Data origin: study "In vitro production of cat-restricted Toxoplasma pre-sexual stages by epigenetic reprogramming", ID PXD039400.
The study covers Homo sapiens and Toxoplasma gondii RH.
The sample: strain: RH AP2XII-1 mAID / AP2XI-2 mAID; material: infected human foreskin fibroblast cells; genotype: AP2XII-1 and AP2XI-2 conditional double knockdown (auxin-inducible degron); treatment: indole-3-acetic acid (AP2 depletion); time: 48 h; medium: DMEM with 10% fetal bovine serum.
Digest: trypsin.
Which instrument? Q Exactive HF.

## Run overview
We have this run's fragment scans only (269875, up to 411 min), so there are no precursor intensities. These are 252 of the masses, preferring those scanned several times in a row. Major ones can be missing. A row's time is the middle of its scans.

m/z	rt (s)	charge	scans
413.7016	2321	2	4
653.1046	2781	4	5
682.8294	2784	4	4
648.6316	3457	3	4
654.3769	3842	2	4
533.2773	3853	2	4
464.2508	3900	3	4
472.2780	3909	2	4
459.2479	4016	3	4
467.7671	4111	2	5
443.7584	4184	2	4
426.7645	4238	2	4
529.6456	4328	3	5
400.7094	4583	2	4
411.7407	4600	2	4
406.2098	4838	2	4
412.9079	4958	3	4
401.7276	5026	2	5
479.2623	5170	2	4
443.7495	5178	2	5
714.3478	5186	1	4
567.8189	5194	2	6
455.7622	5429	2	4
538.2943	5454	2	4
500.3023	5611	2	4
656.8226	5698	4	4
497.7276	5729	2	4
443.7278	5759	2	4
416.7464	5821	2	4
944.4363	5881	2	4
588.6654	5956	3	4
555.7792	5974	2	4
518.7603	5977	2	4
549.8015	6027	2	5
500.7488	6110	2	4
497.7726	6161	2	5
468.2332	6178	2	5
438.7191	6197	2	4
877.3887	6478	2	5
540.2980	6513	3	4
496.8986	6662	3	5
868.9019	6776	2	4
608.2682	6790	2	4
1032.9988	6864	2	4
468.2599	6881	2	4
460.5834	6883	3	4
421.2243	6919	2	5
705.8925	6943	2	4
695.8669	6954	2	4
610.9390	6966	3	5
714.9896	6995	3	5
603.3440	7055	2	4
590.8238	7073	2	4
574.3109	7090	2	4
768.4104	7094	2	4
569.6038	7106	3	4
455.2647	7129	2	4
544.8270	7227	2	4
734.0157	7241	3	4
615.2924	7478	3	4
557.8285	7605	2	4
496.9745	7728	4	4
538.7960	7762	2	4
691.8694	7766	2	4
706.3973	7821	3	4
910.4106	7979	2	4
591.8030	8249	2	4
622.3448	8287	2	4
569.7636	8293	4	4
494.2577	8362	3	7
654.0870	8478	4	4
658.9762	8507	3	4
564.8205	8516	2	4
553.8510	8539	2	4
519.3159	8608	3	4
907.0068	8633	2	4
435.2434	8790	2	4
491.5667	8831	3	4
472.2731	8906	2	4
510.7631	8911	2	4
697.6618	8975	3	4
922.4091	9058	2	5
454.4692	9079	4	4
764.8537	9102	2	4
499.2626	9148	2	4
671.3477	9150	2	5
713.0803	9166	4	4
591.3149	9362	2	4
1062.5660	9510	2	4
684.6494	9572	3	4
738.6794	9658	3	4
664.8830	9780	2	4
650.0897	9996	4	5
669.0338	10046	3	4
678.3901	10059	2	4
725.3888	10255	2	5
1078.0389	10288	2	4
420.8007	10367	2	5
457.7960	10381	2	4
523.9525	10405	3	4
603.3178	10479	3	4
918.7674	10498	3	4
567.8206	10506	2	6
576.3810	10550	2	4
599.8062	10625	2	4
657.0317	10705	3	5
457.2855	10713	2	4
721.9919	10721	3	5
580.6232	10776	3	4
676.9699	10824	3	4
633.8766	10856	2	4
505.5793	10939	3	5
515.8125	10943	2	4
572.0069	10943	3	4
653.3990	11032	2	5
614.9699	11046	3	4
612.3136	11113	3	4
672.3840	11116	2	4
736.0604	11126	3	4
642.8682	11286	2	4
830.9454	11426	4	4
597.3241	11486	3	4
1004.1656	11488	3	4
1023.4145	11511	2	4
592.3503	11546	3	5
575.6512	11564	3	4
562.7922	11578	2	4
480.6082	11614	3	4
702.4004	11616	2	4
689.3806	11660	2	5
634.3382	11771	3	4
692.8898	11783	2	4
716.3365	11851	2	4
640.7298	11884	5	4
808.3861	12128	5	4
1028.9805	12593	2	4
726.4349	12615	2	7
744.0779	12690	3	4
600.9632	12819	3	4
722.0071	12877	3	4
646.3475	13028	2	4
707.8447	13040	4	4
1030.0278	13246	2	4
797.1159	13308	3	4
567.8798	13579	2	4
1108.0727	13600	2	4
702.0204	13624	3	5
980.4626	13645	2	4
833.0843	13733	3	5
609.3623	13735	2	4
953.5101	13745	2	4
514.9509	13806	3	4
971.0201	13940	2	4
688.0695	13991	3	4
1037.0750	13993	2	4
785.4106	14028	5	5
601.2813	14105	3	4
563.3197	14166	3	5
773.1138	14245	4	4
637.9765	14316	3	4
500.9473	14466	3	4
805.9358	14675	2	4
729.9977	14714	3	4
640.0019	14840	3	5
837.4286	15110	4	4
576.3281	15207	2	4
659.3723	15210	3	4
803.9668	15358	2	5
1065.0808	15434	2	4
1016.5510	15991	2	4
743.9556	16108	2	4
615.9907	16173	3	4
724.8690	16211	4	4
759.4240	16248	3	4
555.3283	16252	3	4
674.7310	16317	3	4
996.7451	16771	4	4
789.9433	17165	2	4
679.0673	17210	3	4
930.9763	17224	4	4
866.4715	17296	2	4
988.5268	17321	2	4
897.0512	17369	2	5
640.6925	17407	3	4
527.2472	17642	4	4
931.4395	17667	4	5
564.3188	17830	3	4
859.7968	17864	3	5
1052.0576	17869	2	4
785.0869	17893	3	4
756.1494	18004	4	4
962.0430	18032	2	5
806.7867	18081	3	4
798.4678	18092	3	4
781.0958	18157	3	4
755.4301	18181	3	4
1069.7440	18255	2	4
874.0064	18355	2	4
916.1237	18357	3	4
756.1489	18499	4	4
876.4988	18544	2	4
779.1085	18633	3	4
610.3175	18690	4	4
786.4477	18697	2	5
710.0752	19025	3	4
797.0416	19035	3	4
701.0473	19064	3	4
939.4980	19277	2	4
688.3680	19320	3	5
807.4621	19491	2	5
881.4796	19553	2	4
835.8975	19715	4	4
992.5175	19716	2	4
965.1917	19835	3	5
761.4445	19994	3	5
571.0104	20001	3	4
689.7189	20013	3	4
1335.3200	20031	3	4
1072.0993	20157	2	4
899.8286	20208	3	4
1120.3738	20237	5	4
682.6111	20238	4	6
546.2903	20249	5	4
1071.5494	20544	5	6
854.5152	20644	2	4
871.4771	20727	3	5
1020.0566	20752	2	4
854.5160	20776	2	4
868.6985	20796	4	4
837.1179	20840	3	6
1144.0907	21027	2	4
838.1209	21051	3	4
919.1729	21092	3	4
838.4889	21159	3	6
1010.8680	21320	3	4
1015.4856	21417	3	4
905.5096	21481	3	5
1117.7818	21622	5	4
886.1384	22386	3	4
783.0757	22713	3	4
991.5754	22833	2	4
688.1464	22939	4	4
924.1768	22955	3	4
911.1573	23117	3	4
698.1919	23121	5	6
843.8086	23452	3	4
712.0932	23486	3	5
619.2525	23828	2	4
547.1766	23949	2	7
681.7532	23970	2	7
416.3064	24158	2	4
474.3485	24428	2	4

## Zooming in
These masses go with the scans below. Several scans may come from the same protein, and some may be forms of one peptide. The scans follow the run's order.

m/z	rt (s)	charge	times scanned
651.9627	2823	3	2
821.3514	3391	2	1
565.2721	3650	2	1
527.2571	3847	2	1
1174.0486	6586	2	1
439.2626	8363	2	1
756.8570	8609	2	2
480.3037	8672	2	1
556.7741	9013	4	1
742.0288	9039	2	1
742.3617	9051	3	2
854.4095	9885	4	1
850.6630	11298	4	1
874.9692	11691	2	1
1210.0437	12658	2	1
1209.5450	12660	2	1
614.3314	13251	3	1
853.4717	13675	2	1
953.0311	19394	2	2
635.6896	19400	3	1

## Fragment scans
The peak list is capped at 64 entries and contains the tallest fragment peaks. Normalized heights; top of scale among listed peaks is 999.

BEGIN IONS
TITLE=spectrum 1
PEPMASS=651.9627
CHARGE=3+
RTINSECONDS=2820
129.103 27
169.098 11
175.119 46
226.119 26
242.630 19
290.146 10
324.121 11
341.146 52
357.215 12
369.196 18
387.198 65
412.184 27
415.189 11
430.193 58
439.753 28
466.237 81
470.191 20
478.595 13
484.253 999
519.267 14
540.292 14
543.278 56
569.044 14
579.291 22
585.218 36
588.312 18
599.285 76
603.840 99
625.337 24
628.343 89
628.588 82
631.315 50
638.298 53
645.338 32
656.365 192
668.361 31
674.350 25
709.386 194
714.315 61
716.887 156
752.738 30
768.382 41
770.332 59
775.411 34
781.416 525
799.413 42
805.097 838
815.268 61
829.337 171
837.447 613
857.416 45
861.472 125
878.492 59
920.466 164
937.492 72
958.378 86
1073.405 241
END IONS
Annotation: 175.119 y1, 290.146 y2, 387.198 y3, 484.253 y4, 242.630 y4++, 599.285 y5, 714.315 y6, 829.337 y7, 958.378 y8, 1073.405 y9, 656.365 b6, 466.237 y4-H2O, 341.146 internal PQD, 357.215 internal LKD, 412.184 internal DAPQ, 430.193 internal KDDA, 470.191 internal PQDE, 585.218 internal PQDED
Top candidate: ILKDDAPQDEDDDPPDR [high, 99%]
From: Sulfhydryl oxidase (BN1205_082380, B6KKC9, Toxoplasma gondii)

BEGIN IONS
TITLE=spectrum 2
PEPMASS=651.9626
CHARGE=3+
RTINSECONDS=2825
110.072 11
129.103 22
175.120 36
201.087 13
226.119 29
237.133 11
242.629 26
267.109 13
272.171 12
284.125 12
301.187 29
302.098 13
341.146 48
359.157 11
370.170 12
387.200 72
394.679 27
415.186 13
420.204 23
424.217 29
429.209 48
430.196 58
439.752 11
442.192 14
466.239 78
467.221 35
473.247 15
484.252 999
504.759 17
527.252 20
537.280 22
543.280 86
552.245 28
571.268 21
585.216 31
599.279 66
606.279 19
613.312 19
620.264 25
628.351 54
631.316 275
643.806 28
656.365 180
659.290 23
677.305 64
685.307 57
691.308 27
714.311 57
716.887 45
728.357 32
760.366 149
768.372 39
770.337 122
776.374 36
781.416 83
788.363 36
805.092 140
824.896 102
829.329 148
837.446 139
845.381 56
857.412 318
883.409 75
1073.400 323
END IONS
The same precursor as scan 1 and at about the same time. Shared peaks include scan 1's y1, y3, y4, y4++, y5, y6, y7 and y9.
Annotation: 175.120 y1, 387.200 y3, 484.252 y4, 242.629 y4++, 599.279 y5, 714.311 y6, 829.329 y7, 1073.400 y9, 656.365 b6, 370.170 y3-NH3, 466.239 y4-H2O, 467.221 y4-NH3, 226.119 internal PQ, 284.125 internal DAP, 302.098 internal DDA, 341.146 internal PQD, 359.157 internal KDD, 430.196 internal KDDA, 585.216 internal PQDED
Top candidate: ILKDDAPQDEDDDPPDR [high, 99%]
From: Sulfhydryl oxidase (BN1205_082380, B6KKC9, Toxoplasma gondii)

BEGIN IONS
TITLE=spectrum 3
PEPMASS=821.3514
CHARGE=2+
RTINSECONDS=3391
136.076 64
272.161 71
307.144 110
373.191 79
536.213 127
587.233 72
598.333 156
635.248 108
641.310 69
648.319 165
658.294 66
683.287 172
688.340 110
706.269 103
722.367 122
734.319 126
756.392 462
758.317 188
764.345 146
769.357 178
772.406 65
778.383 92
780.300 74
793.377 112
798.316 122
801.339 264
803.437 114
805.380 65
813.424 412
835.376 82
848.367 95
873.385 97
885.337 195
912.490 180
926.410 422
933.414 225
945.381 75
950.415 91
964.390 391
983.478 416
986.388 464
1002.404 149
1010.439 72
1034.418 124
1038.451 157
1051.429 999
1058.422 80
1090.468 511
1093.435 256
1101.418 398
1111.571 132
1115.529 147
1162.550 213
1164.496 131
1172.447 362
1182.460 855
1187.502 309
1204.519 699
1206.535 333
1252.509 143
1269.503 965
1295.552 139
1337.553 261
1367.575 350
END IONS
Annotation: 307.144 y2, 536.213 y4, 683.287 y5, 798.316 y6, 885.337 y7, 986.388 y8, 1101.418 y9, 1172.447 y10, 1269.503 y11, 635.248 y11++, 373.191 b3, 780.300 y6-H2O, 706.269 y12-H2O++, 587.233 internal PADTSD
Top candidate: LVC[Carbamidomethyl]PADTSDFNDC[Carbamidomethyl]K [high, 99%]
From: SAG-related sequence SRS38D (TGRH88_010870, A0A7J6KBV0, Toxoplasma gondii)

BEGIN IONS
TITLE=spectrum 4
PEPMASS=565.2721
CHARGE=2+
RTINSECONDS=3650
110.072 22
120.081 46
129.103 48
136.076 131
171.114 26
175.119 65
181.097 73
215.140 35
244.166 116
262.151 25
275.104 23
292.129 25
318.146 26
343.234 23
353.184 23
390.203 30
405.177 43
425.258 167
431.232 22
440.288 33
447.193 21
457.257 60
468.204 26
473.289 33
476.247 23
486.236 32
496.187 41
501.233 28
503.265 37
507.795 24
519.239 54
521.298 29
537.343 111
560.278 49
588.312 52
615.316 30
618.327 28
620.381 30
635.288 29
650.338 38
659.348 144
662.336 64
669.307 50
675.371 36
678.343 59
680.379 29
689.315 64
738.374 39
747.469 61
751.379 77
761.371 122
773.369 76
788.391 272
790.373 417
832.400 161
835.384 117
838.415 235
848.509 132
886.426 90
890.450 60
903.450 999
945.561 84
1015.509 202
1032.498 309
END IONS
Annotation: 244.166 y2, 343.234 y3, 503.265 y4, 650.338 y5, 751.379 y6, 838.415 y7, 292.129 b2, 129.103 y1-H2O, 486.236 y4-NH3, 275.104 b2-NH3, 120.081 imm F, 136.076 imm Y
Top candidate: YQSTFC[Carbamidomethyl]VPK [fairly high, 90%]
From: SAG-related sequence SRS38D (TGRH88_010870, A0A7J6KBV0, Toxoplasma gondii)

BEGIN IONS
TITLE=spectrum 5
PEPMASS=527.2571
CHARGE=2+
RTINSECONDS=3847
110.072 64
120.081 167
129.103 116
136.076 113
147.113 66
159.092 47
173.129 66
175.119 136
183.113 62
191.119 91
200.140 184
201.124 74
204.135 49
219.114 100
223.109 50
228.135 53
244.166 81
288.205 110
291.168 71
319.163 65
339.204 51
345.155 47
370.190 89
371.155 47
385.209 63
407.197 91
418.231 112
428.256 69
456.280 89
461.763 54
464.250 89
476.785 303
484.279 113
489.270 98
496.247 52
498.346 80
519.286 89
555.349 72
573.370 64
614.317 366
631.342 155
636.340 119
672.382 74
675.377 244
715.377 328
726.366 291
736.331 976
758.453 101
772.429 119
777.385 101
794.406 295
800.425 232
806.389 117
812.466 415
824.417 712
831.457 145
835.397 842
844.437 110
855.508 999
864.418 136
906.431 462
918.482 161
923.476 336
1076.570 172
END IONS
Annotation: 147.113 y1, 204.135 y2, 291.168 y3, 519.286 y5, 736.331 y7, 835.397 y8, 906.431 y9, 219.114 b2, 129.103 y1-H2O, 191.119 a2, 228.135 internal AVG, 120.081 imm F
Top candidate: FAVGC[Carbamidomethyl]LDSGK [high, 99%]
From: a variant or close relative of SAG-related sequence SRS38D (TGRH88_010870, A0A7J6KBV0, Toxoplasma gondii)
Probable co-eluting peptide: VKEVVVEYEQLNK, charge 3, m/z 526.29; its peaks: 456.280 b4, 555.349 b5, 631.342 y5, 794.406 y6

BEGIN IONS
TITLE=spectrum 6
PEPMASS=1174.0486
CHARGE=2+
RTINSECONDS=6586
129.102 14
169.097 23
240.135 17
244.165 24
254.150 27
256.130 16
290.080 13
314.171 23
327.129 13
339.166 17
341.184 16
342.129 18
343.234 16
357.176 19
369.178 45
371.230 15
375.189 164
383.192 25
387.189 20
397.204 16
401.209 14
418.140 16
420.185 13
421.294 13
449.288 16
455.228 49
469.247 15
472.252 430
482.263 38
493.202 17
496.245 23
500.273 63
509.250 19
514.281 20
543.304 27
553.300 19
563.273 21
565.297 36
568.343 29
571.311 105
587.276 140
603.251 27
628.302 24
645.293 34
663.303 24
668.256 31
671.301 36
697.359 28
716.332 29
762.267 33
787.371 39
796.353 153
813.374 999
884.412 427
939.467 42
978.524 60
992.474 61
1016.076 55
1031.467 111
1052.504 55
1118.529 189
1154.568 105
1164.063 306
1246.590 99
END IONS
Annotation: 472.252 y4, 587.276 y5, 716.332 y6, 813.374 y7, 884.412 y8, 1031.467 y9, 1118.529 y10, 1246.590 y11, 371.230 b4, 500.273 b5, 129.102 y1-H2O, 455.228 y4-NH3, 796.353 y7-NH3, 254.150 b3-H2O, 482.263 b5-H2O, 244.165 a3, 343.234 a4, 169.097 internal AP, 290.080 internal C[Carbamidomethyl]E, 314.171 internal ELA, 327.129 internal DPN, 342.129 internal PED, 387.189 internal SAVE, 418.140 internal C[Carbamidomethyl]EQ
Top candidate: LSAVELAC[Carbamidomethyl]EQQSFAPEDPNNK [fairly high, 90%] / LSAVEALC[Carbamidomethyl]EQQSFAPEDPNNK [very low, 5%]
From: SAG-related sequence SRS38D (TGRH88_010870, A0A7J6KBV0, Toxoplasma gondii)

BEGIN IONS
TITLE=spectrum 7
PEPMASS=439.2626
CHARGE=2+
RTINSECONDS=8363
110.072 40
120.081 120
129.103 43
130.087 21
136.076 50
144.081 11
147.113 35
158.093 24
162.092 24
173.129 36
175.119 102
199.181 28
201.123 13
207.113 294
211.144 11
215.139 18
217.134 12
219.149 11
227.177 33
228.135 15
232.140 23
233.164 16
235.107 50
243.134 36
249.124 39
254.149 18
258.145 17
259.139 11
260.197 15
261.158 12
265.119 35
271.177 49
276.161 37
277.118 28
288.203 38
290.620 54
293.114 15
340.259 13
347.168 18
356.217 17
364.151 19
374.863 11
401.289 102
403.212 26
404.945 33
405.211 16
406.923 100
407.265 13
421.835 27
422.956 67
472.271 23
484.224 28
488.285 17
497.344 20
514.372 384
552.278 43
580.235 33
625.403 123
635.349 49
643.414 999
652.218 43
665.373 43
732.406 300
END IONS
Annotation: 175.119 y1, 288.203 y2, 401.289 y3, 514.372 y4, 643.414 y5, 235.107 b2, 364.151 b3, 158.093 y1-NH3, 271.177 y2-NH3, 497.344 y4-NH3, 625.403 y5-H2O, 207.113 a2, 199.181 internal LI-CO, 215.139 internal EL-CO, 227.177 internal LI, 243.134 internal EL, 249.124 internal FE-CO, 277.118 internal FE, 340.259 internal LIL, 356.217 internal ELI, 120.081 imm F
Top candidate: SFELILR [high, 99%]
From: SAC3/GANP domain-containing protein (BN1205_074280, B6KBJ8, Toxoplasma gondii)

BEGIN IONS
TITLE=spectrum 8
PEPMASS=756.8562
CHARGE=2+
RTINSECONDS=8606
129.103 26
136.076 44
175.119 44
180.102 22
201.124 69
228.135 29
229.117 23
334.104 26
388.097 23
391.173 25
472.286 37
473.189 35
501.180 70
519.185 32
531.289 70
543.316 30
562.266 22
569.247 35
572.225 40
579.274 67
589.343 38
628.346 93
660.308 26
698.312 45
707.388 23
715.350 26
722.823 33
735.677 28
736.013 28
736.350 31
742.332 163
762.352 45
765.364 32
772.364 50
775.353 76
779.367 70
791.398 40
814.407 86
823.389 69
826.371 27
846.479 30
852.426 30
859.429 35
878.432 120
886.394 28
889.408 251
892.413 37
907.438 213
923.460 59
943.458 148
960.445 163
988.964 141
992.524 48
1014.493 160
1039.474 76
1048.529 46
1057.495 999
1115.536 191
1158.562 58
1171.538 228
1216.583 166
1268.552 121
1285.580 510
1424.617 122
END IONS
Annotation: 175.119 y1, 579.274 y4, 742.332 y5, 889.408 y6, 960.445 y7, 1057.495 y8, 1171.538 y9, 1285.580 y10, 228.135 b2, 1039.474 y8-H2O, 1268.552 y10-NH3, 698.312 y11-H2O++, 136.076 imm Y
Top candidate: VQNNPAFYSWMR [high, 99%]
From: Putative START-2 domain protein (BN1205_056140, B9QIS3, Toxoplasma gondii)

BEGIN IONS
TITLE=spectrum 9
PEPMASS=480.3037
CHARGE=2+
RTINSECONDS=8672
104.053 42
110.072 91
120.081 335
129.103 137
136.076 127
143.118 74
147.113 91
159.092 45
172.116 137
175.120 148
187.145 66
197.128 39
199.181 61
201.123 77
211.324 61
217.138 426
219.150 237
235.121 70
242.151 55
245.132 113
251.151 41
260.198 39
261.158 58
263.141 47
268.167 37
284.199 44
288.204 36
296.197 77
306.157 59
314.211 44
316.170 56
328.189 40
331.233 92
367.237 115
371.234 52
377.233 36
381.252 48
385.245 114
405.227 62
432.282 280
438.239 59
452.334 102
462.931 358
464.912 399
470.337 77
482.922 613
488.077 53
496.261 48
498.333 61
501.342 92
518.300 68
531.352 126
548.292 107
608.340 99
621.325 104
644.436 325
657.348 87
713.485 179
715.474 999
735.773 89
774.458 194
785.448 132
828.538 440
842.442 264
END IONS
Annotation: 147.113 y1, 331.233 y3, 432.282 y4, 531.352 y5, 644.436 y6, 715.474 y7, 245.132 b2, 316.170 b3, 129.103 y1-H2O, 201.123 y2-NH3, 314.211 y3-NH3, 217.138 a2, 284.199 internal ALV, 385.245 internal ALVT, 104.053 imm M
Top candidate: MLALVTLAK [high, 99%]
From: SAC3/GANP domain-containing protein (BN1205_074280, B6KBJ8, Toxoplasma gondii)

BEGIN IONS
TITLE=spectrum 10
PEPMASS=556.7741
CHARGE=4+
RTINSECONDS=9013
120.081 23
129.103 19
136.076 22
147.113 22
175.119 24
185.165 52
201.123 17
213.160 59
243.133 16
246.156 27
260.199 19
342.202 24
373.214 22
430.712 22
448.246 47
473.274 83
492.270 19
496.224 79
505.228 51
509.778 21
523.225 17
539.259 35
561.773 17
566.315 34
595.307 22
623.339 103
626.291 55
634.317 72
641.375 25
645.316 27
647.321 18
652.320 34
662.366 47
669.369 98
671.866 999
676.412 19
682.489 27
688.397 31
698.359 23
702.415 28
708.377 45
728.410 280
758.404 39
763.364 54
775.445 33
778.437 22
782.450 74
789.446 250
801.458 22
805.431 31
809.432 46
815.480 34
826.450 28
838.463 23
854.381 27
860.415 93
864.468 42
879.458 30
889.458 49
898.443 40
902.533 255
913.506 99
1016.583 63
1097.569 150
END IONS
Annotation: 147.113 y1, 373.214 y3, 634.317 y6, 763.364 y7, 860.415 y8, 430.712 y8++, 523.225 b5, 505.228 b9++, 561.773 b10++, 626.291 b11++, 129.103 y1-H2O, 496.224 b9-H2O++, 120.081 imm F
Top candidate: HDAAQHTFTLEIPEGGFPEK [fairly high, 90%]
From: SAG-related sequence SRS38D (TGRH88_010870, A0A7J6KBV0, Toxoplasma gondii)

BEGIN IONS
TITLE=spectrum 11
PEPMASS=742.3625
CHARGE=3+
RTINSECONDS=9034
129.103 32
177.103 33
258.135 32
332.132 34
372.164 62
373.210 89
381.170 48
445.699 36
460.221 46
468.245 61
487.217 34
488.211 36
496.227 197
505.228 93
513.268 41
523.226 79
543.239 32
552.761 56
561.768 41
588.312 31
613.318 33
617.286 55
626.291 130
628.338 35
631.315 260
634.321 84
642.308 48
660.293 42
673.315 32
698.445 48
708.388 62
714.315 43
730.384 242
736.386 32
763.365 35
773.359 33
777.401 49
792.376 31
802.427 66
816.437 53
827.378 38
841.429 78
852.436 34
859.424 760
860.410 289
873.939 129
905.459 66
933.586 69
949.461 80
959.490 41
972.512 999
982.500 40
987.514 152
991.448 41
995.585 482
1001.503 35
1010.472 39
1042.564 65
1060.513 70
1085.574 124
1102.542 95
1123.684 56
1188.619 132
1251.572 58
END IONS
Annotation: 373.210 y3, 634.321 y6, 763.365 y7, 860.410 y8, 1102.542 y10, 523.226 b5, 660.293 b6, 381.170 b7++, 505.228 b9++, 561.768 b10++, 1251.572 b11, 626.291 b11++, 129.103 y1-H2O, 617.286 y6-NH3, 372.164 b7-H2O++, 445.699 b8-H2O++, 991.448 b9-H2O, 496.227 b9-H2O++, 552.761 b10-H2O++, 488.211 internal PEGGF
Top candidate: HDAAQHTFTLEIPEGGFPEK as its M+1 isotope [high, 99%]
From: SAG-related sequence SRS38D (TGRH88_010870, A0A7J6KBV0, Toxoplasma gondii)

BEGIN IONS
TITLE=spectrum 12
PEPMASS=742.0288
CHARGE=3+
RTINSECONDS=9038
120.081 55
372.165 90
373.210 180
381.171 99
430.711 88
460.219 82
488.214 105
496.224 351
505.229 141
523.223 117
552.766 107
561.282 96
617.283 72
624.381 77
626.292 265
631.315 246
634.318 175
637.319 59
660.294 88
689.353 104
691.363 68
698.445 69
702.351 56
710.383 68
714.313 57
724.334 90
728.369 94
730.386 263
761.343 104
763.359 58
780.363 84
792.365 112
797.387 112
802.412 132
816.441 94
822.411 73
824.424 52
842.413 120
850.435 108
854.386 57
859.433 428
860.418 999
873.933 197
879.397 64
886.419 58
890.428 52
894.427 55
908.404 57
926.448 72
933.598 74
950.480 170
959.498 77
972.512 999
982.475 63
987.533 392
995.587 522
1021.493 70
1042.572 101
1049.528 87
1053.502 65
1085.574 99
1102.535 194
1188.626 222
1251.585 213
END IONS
The same neutral mass as scan 10, at another charge and at about the same time. Shared peaks include that scan's b5, b9++, b11++, y3, y6, y7, y8 and y8++.
Annotation: 373.210 y3, 634.318 y6, 763.359 y7, 860.418 y8, 430.711 y8++, 1102.535 y10, 523.223 b5, 660.294 b6, 761.343 b7, 381.171 b7++, 908.404 b8, 505.229 b9++, 1251.585 b11, 626.292 b11++, 926.448 b17++, 617.283 y6-NH3, 842.413 y8-H2O, 372.165 b7-H2O++, 496.224 b9-H2O++, 552.766 b10-H2O++, 488.214 internal PEGGF, 120.081 imm F
Top candidate: HDAAQHTFTLEIPEGGFPEK [high, 99%]
From: SAG-related sequence SRS38D (TGRH88_010870, A0A7J6KBV0, Toxoplasma gondii)
Probable co-eluting peptide: GLDNILEVGAQEAR, charge 2, m/z 742.89; its peaks: 631.315 y6, 730.386 y7, 859.433 y8, 972.512 y9

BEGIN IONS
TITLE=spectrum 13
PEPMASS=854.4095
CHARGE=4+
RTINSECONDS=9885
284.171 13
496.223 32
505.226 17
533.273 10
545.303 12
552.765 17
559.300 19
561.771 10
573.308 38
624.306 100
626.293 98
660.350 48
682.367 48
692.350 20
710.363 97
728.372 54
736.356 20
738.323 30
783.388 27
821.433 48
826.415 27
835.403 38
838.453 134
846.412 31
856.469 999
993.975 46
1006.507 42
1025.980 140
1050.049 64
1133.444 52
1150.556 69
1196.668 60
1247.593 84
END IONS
Relative to scan 10, this peptide measures about 1190.54 Da heavier. The peaks in common include that scan's b9++, b10++ and b11++. Moved by the same mass, divided by the ion's charge: that scan's y8++ to 1025.980 (y18++ here).
Annotation: 738.323 y6, 1025.980 y18++, 505.226 b9++, 561.771 b10++, 626.293 b11++, 993.975 y18-CH4SO++, 496.223 b9-H2O++, 552.765 b10-H2O++
Top candidate: HDAAQHTFTLEIPEGGFPEKETQIM[Oxidation]VGC[Carbamidomethyl]QK [low, 60%] / none of these [low, 40%]
From: SAG-related sequence SRS38D (TGRH88_010870, A0A7J6KBV0, Toxoplasma gondii), if the peptide is right

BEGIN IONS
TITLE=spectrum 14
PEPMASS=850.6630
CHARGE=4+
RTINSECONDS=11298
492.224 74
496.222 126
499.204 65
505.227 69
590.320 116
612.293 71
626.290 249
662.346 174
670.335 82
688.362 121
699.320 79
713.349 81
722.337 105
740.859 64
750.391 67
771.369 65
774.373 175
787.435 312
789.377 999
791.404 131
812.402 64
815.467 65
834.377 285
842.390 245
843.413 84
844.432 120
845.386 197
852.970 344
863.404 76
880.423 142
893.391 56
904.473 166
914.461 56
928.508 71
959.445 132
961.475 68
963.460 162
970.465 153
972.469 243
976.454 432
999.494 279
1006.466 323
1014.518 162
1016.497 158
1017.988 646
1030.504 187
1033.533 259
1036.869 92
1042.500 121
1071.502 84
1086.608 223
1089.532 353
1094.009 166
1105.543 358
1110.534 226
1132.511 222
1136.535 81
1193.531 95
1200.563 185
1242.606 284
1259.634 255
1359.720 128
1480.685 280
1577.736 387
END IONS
Annotation: 492.224 y4, 722.337 y6, 963.460 y8, 774.373 y13++, 1017.988 y18++, 505.227 b9++, 626.290 b11++, 496.222 b9-H2O++
Top candidate: HDAAQHTFTLEIPEGGFPEKETQIMVGC[Carbamidomethyl]QK as its M+1 isotope [low, 60%] / none of these [low, 40%]
From: SAG-related sequence SRS38D (TGRH88_010870, A0A7J6KBV0, Toxoplasma gondii), if the peptide is right

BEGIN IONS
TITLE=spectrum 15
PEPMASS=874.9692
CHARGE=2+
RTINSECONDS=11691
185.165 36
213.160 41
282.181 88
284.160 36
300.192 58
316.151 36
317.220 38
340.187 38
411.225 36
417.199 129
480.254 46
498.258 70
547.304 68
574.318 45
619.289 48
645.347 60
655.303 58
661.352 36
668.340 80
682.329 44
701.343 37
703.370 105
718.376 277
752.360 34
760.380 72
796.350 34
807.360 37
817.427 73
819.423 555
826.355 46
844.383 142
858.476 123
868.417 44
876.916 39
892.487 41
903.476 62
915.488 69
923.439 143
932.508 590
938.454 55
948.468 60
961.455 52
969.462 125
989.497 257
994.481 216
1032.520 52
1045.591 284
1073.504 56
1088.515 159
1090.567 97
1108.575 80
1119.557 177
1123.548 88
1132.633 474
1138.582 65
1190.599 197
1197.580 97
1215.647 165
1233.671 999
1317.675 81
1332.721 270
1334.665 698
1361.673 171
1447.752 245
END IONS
Annotation: 317.220 y3, 547.304 y5, 661.352 y6, 718.376 y7, 819.423 y8, 932.508 y9, 1045.591 y10, 1132.633 y11, 1233.671 y12, 1447.752 y14, 417.199 b4, 817.427 b8, 300.192 y3-NH3, 701.343 y7-NH3, 915.488 y9-NH3, 1215.647 y12-H2O, 284.160 b3-H2O, 498.258 b5-H2O, 316.151 internal SID
Top candidate: TSIDVTSLLTGNTEGIK [high, 99%]
From: a variant or close relative of SAG-related sequence SRS38D (TGRH88_010870, A0A7J6KBV0, Toxoplasma gondii)

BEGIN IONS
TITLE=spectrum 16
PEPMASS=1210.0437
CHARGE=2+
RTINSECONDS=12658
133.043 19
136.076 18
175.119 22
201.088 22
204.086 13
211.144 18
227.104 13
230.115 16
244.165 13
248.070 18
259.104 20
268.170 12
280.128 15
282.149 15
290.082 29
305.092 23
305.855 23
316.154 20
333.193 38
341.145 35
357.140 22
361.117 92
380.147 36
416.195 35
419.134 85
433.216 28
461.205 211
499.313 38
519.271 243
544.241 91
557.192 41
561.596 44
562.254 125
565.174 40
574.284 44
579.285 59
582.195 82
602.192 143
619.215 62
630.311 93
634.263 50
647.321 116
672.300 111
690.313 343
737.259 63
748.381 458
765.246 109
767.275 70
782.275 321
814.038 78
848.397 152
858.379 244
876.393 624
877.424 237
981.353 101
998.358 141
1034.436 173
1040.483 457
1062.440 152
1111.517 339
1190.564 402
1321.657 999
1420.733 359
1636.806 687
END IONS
Annotation: 333.193 y2, 519.271 y3, 647.321 y4, 748.381 y5, 877.424 y6, 1040.483 y7, 1111.517 y8, 1321.657 y10, 1420.733 y11, 1636.806 y13, 201.088 b2, 361.117 b3, 619.215 b6, 782.275 b7, 998.358 b9, 630.311 y4-NH3, 1190.564 y9-H2O, 602.192 b6-NH3, 765.246 b7-NH3, 211.144 internal IP, 230.115 internal TQ, 248.070 internal C[Carbamidomethyl]S, 259.104 internal SGN, 290.082 internal EC[Carbamidomethyl], 305.092 internal C[Carbamidomethyl]SG, 380.147 internal YTD, 416.195 internal TQW, 419.134 internal C[Carbamidomethyl]SGN, 461.205 internal PAYE, 562.254 internal PAYET, 690.313 internal PAYETQ, 133.043 imm C(cam), 136.076 imm Y
Top candidate: AEC[Carbamidomethyl]SGNYTDVIPAYETQWWK as its M+1 isotope [fairly high, 95%]
From: SAG-related sequence SRS38D (TGRH88_010870, A0A7J6KBV0, Toxoplasma gondii)

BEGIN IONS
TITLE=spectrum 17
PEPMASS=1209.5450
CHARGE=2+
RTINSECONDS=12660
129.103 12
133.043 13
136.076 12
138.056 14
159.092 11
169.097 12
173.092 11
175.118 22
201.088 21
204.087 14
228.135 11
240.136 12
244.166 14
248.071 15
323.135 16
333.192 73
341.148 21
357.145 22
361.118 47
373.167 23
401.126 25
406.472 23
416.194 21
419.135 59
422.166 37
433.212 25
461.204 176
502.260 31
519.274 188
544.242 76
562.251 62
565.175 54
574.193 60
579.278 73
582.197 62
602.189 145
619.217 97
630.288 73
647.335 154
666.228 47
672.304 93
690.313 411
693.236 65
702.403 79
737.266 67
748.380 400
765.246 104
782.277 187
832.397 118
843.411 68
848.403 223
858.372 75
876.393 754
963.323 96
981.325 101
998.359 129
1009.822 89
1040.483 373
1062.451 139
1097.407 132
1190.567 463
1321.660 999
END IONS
Annotation: 333.192 y2, 519.274 y3, 647.335 y4, 748.380 y5, 1040.483 y7, 1321.660 y10, 201.088 b2, 361.118 b3, 619.217 b6, 782.277 b7, 998.359 b9, 1097.407 b10, 129.103 y1-H2O, 1190.567 y9-H2O, 602.189 b6-NH3, 765.246 b7-NH3, 981.325 b9-NH3, 173.092 a2, 169.097 internal PA, 248.071 internal C[Carbamidomethyl]S, 373.167 internal WW, 416.194 internal TQW, 419.135 internal C[Carbamidomethyl]SGN, 422.166 internal SGNY, 461.204 internal PAYE, 562.251 internal PAYET, 690.313 internal PAYETQ, 133.043 imm C(cam), 136.076 imm Y, 159.092 imm W
Top candidate: AEC[Carbamidomethyl]SGNYTDVIPAYETQWWK [high, 98%]
From: SAG-related sequence SRS38D (TGRH88_010870, A0A7J6KBV0, Toxoplasma gondii)

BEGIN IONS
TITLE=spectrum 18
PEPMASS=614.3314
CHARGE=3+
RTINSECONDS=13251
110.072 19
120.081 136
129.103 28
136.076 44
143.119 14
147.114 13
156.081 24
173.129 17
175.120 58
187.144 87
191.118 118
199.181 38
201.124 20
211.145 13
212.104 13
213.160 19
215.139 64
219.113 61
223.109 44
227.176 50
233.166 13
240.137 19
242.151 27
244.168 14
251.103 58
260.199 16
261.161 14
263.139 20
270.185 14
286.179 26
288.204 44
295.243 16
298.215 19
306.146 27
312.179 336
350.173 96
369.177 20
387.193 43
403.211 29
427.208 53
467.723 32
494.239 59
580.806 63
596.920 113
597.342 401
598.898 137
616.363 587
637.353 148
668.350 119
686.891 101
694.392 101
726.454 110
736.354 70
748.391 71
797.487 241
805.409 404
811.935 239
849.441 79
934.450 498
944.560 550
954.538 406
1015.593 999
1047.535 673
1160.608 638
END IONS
Annotation: 175.120 y1, 312.179 y2, 427.208 y3, 668.350 y5, 805.409 y6, 403.211 y6++, 934.450 y7, 467.723 y7++, 1047.535 y8, 1160.608 y9, 580.806 y9++, 637.353 y10++, 686.891 y11++, 811.935 y13++, 219.113 b2, 306.146 b3, 191.118 a2, 199.181 internal LL-CO, 213.160 internal VL, 223.109 internal SY-CO, 227.176 internal LL, 242.151 internal QI, 251.103 internal SY, 263.139 internal YV, 350.173 internal SYV, 494.239 internal HQID, 110.072 imm H, 120.081 imm F, 136.076 imm Y
Top candidate: AFSYVLLLEHQIDHR [high, 99%]
From: Putative START-2 domain protein (BN1205_056140, B9QIS3, Toxoplasma gondii)

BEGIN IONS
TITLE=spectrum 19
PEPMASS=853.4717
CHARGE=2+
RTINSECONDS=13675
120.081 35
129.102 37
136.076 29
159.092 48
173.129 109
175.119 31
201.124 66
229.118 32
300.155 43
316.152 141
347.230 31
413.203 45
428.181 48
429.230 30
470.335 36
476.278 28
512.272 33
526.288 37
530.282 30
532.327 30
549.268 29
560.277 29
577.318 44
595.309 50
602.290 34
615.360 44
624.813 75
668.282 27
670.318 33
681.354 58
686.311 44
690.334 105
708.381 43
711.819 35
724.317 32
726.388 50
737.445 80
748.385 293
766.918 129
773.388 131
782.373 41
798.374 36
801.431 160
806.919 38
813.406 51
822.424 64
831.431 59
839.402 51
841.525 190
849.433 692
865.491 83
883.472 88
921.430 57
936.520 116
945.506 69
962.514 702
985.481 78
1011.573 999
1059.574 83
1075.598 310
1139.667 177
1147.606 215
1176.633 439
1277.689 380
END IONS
Annotation: 347.230 y3, 476.278 y4, 577.318 y5, 748.385 y7, 849.433 y8, 962.514 y9, 1075.598 y10, 1176.633 y11, 1277.689 y12, 201.124 b2, 316.152 b3, 429.230 b4, 530.282 b5, 129.102 y1-H2O, 831.431 y8-H2O, 801.431 y15-NH3++, 512.272 b5-H2O, 173.129 a2, 229.118 internal ID
Top candidate: SIDLTTLLTGNTESIK [fairly high, 90%]
From: SAG-related sequence SRS38D (TGRH88_010870, A0A7J6KBV0, Toxoplasma gondii)

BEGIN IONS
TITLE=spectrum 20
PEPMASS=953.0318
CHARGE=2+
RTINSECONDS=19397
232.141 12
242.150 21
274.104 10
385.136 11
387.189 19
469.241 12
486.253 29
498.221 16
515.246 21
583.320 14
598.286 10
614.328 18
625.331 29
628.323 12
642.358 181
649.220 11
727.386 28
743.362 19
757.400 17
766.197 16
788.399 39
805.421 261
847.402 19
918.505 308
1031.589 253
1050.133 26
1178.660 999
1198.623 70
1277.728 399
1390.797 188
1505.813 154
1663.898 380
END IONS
Annotation: 232.141 y2, 642.358 y6, 805.421 y7, 918.505 y8, 1031.589 y9, 1178.660 y10, 1277.728 y11, 1390.797 y12, 1663.898 y15, 242.150 b2, 515.246 b5, 628.323 b6, 625.331 y6-NH3, 788.399 y7-NH3, 498.221 b5-NH3, 274.104 internal SAD, 387.189 internal SADL
Top candidate: IQSADLVFLLYPIAEGR [high, 99%]
From: Putative START-2 domain protein (BN1205_056140, B9QIS3, Toxoplasma gondii)

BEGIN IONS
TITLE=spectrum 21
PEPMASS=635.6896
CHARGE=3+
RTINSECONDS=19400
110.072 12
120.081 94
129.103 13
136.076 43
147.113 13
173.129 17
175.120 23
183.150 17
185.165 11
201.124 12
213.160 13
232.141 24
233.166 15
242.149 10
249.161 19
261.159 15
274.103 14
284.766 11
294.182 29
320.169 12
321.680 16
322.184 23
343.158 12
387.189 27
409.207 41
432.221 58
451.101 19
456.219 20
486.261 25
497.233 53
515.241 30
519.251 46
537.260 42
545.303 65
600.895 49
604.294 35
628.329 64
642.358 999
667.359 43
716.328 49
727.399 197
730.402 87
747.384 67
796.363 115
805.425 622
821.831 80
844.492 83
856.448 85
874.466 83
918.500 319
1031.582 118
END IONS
Same neutral mass as scan 20, at another charge and at about the same time. Recurring here: scan 20's b2, b5, b6, y2, y6, y7, y8 and y9.
Annotation: 175.120 y1, 232.141 y2, 432.221 y4, 545.303 y5, 642.358 y6, 321.680 y6++, 805.425 y7, 918.500 y8, 1031.582 y9, 242.149 b2, 515.241 b5, 628.329 b6, 727.399 b7, 874.466 b8, 497.233 b5-H2O, 856.448 b8-H2O, 185.165 internal LV-CO, 213.160 internal LV, 233.166 internal FL-CO, 261.159 internal FL, 274.103 internal SAD, 387.189 internal SADL, 120.081 imm F, 136.076 imm Y
Top candidate: IQSADLVFLLYPIAEGR [high, 99%]
From: Putative START-2 domain protein (BN1205_056140, B9QIS3, Toxoplasma gondii)

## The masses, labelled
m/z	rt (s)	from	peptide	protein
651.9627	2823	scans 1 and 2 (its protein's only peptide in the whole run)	ILKDDAPQDEDDDPPDR	Sulfhydryl oxidase (B6KKC9) (rests on one peptide)
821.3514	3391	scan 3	LVC[Carbamidomethyl]PADTSDFNDC[Carbamidomethyl]K	SAG-related sequence SRS38D (A0A7J6KBV0)
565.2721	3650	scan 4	YQSTFC[Carbamidomethyl]VPK	SAG-related sequence SRS38D (A0A7J6KBV0)
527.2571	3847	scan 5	FAVGC[Carbamidomethyl]LDSGK	a variant or close relative of SAG-related sequence SRS38D (A0A7J6KBV0)
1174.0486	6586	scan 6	LSAVELAC[Carbamidomethyl]EQQSFAPEDPNNK	SAG-related sequence SRS38D (A0A7J6KBV0)
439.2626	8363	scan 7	SFELILR	SAC3/GANP domain-containing protein (B6KBJ8)
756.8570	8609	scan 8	VQNNPAFYSWMR	Putative START-2 domain protein (B9QIS3)
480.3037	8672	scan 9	MLALVTLAK	SAC3/GANP domain-containing protein (B6KBJ8)
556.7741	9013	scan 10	HDAAQHTFTLEIPEGGFPEK	SAG-related sequence SRS38D (A0A7J6KBV0)
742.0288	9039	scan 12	HDAAQHTFTLEIPEGGFPEK	SAG-related sequence SRS38D (A0A7J6KBV0)
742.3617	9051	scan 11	HDAAQHTFTLEIPEGGFPEK as its M+1 isotope	SAG-related sequence SRS38D (A0A7J6KBV0)
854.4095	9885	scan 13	HDAAQHTFTLEIPEGGFPEKETQIM[Oxidation]VGC[Carbamidomethyl]QK (uncertain)	SAG-related sequence SRS38D (A0A7J6KBV0), if the peptide is right
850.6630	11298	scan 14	HDAAQHTFTLEIPEGGFPEKETQIMVGC[Carbamidomethyl]QK as its M+1 isotope (uncertain)	SAG-related sequence SRS38D (A0A7J6KBV0), if the peptide is right
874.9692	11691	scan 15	TSIDVTSLLTGNTEGIK	a variant or close relative of SAG-related sequence SRS38D (A0A7J6KBV0)
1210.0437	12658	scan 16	AEC[Carbamidomethyl]SGNYTDVIPAYETQWWK as its M+1 isotope	SAG-related sequence SRS38D (A0A7J6KBV0)
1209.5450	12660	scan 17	AEC[Carbamidomethyl]SGNYTDVIPAYETQWWK	SAG-related sequence SRS38D (A0A7J6KBV0)
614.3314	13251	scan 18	AFSYVLLLEHQIDHR	Putative START-2 domain protein (B9QIS3)
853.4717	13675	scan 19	SIDLTTLLTGNTESIK	SAG-related sequence SRS38D (A0A7J6KBV0)
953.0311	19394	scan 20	IQSADLVFLLYPIAEGR	Putative START-2 domain protein (B9QIS3)
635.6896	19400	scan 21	IQSADLVFLLYPIAEGR	Putative START-2 domain protein (B9QIS3)

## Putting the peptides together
- Scans 3, 4, 5, 6, 10, 11, 12, 15, 16, 17 and 19: 8 peptides of SAG-related sequence SRS38D (TGRH88_010870, A0A7J6KBV0, Toxoplasma gondii) or of its close relatives. Scans 13 and 14 may belong here too.
- Scans 7 and 9: 2 peptides of SAC3/GANP domain-containing protein (BN1205_074280, B6KBJ8, Toxoplasma gondii). These scans cover residues 745-751 and 905-913 of its 975 residues.
- Scans 8, 18, 20 and 21: 3 peptides of Putative START-2 domain protein (BN1205_056140, B9QIS3, Toxoplasma gondii). These scans cover residues 275-289, 654-670 and 723-734 of its 767 residues.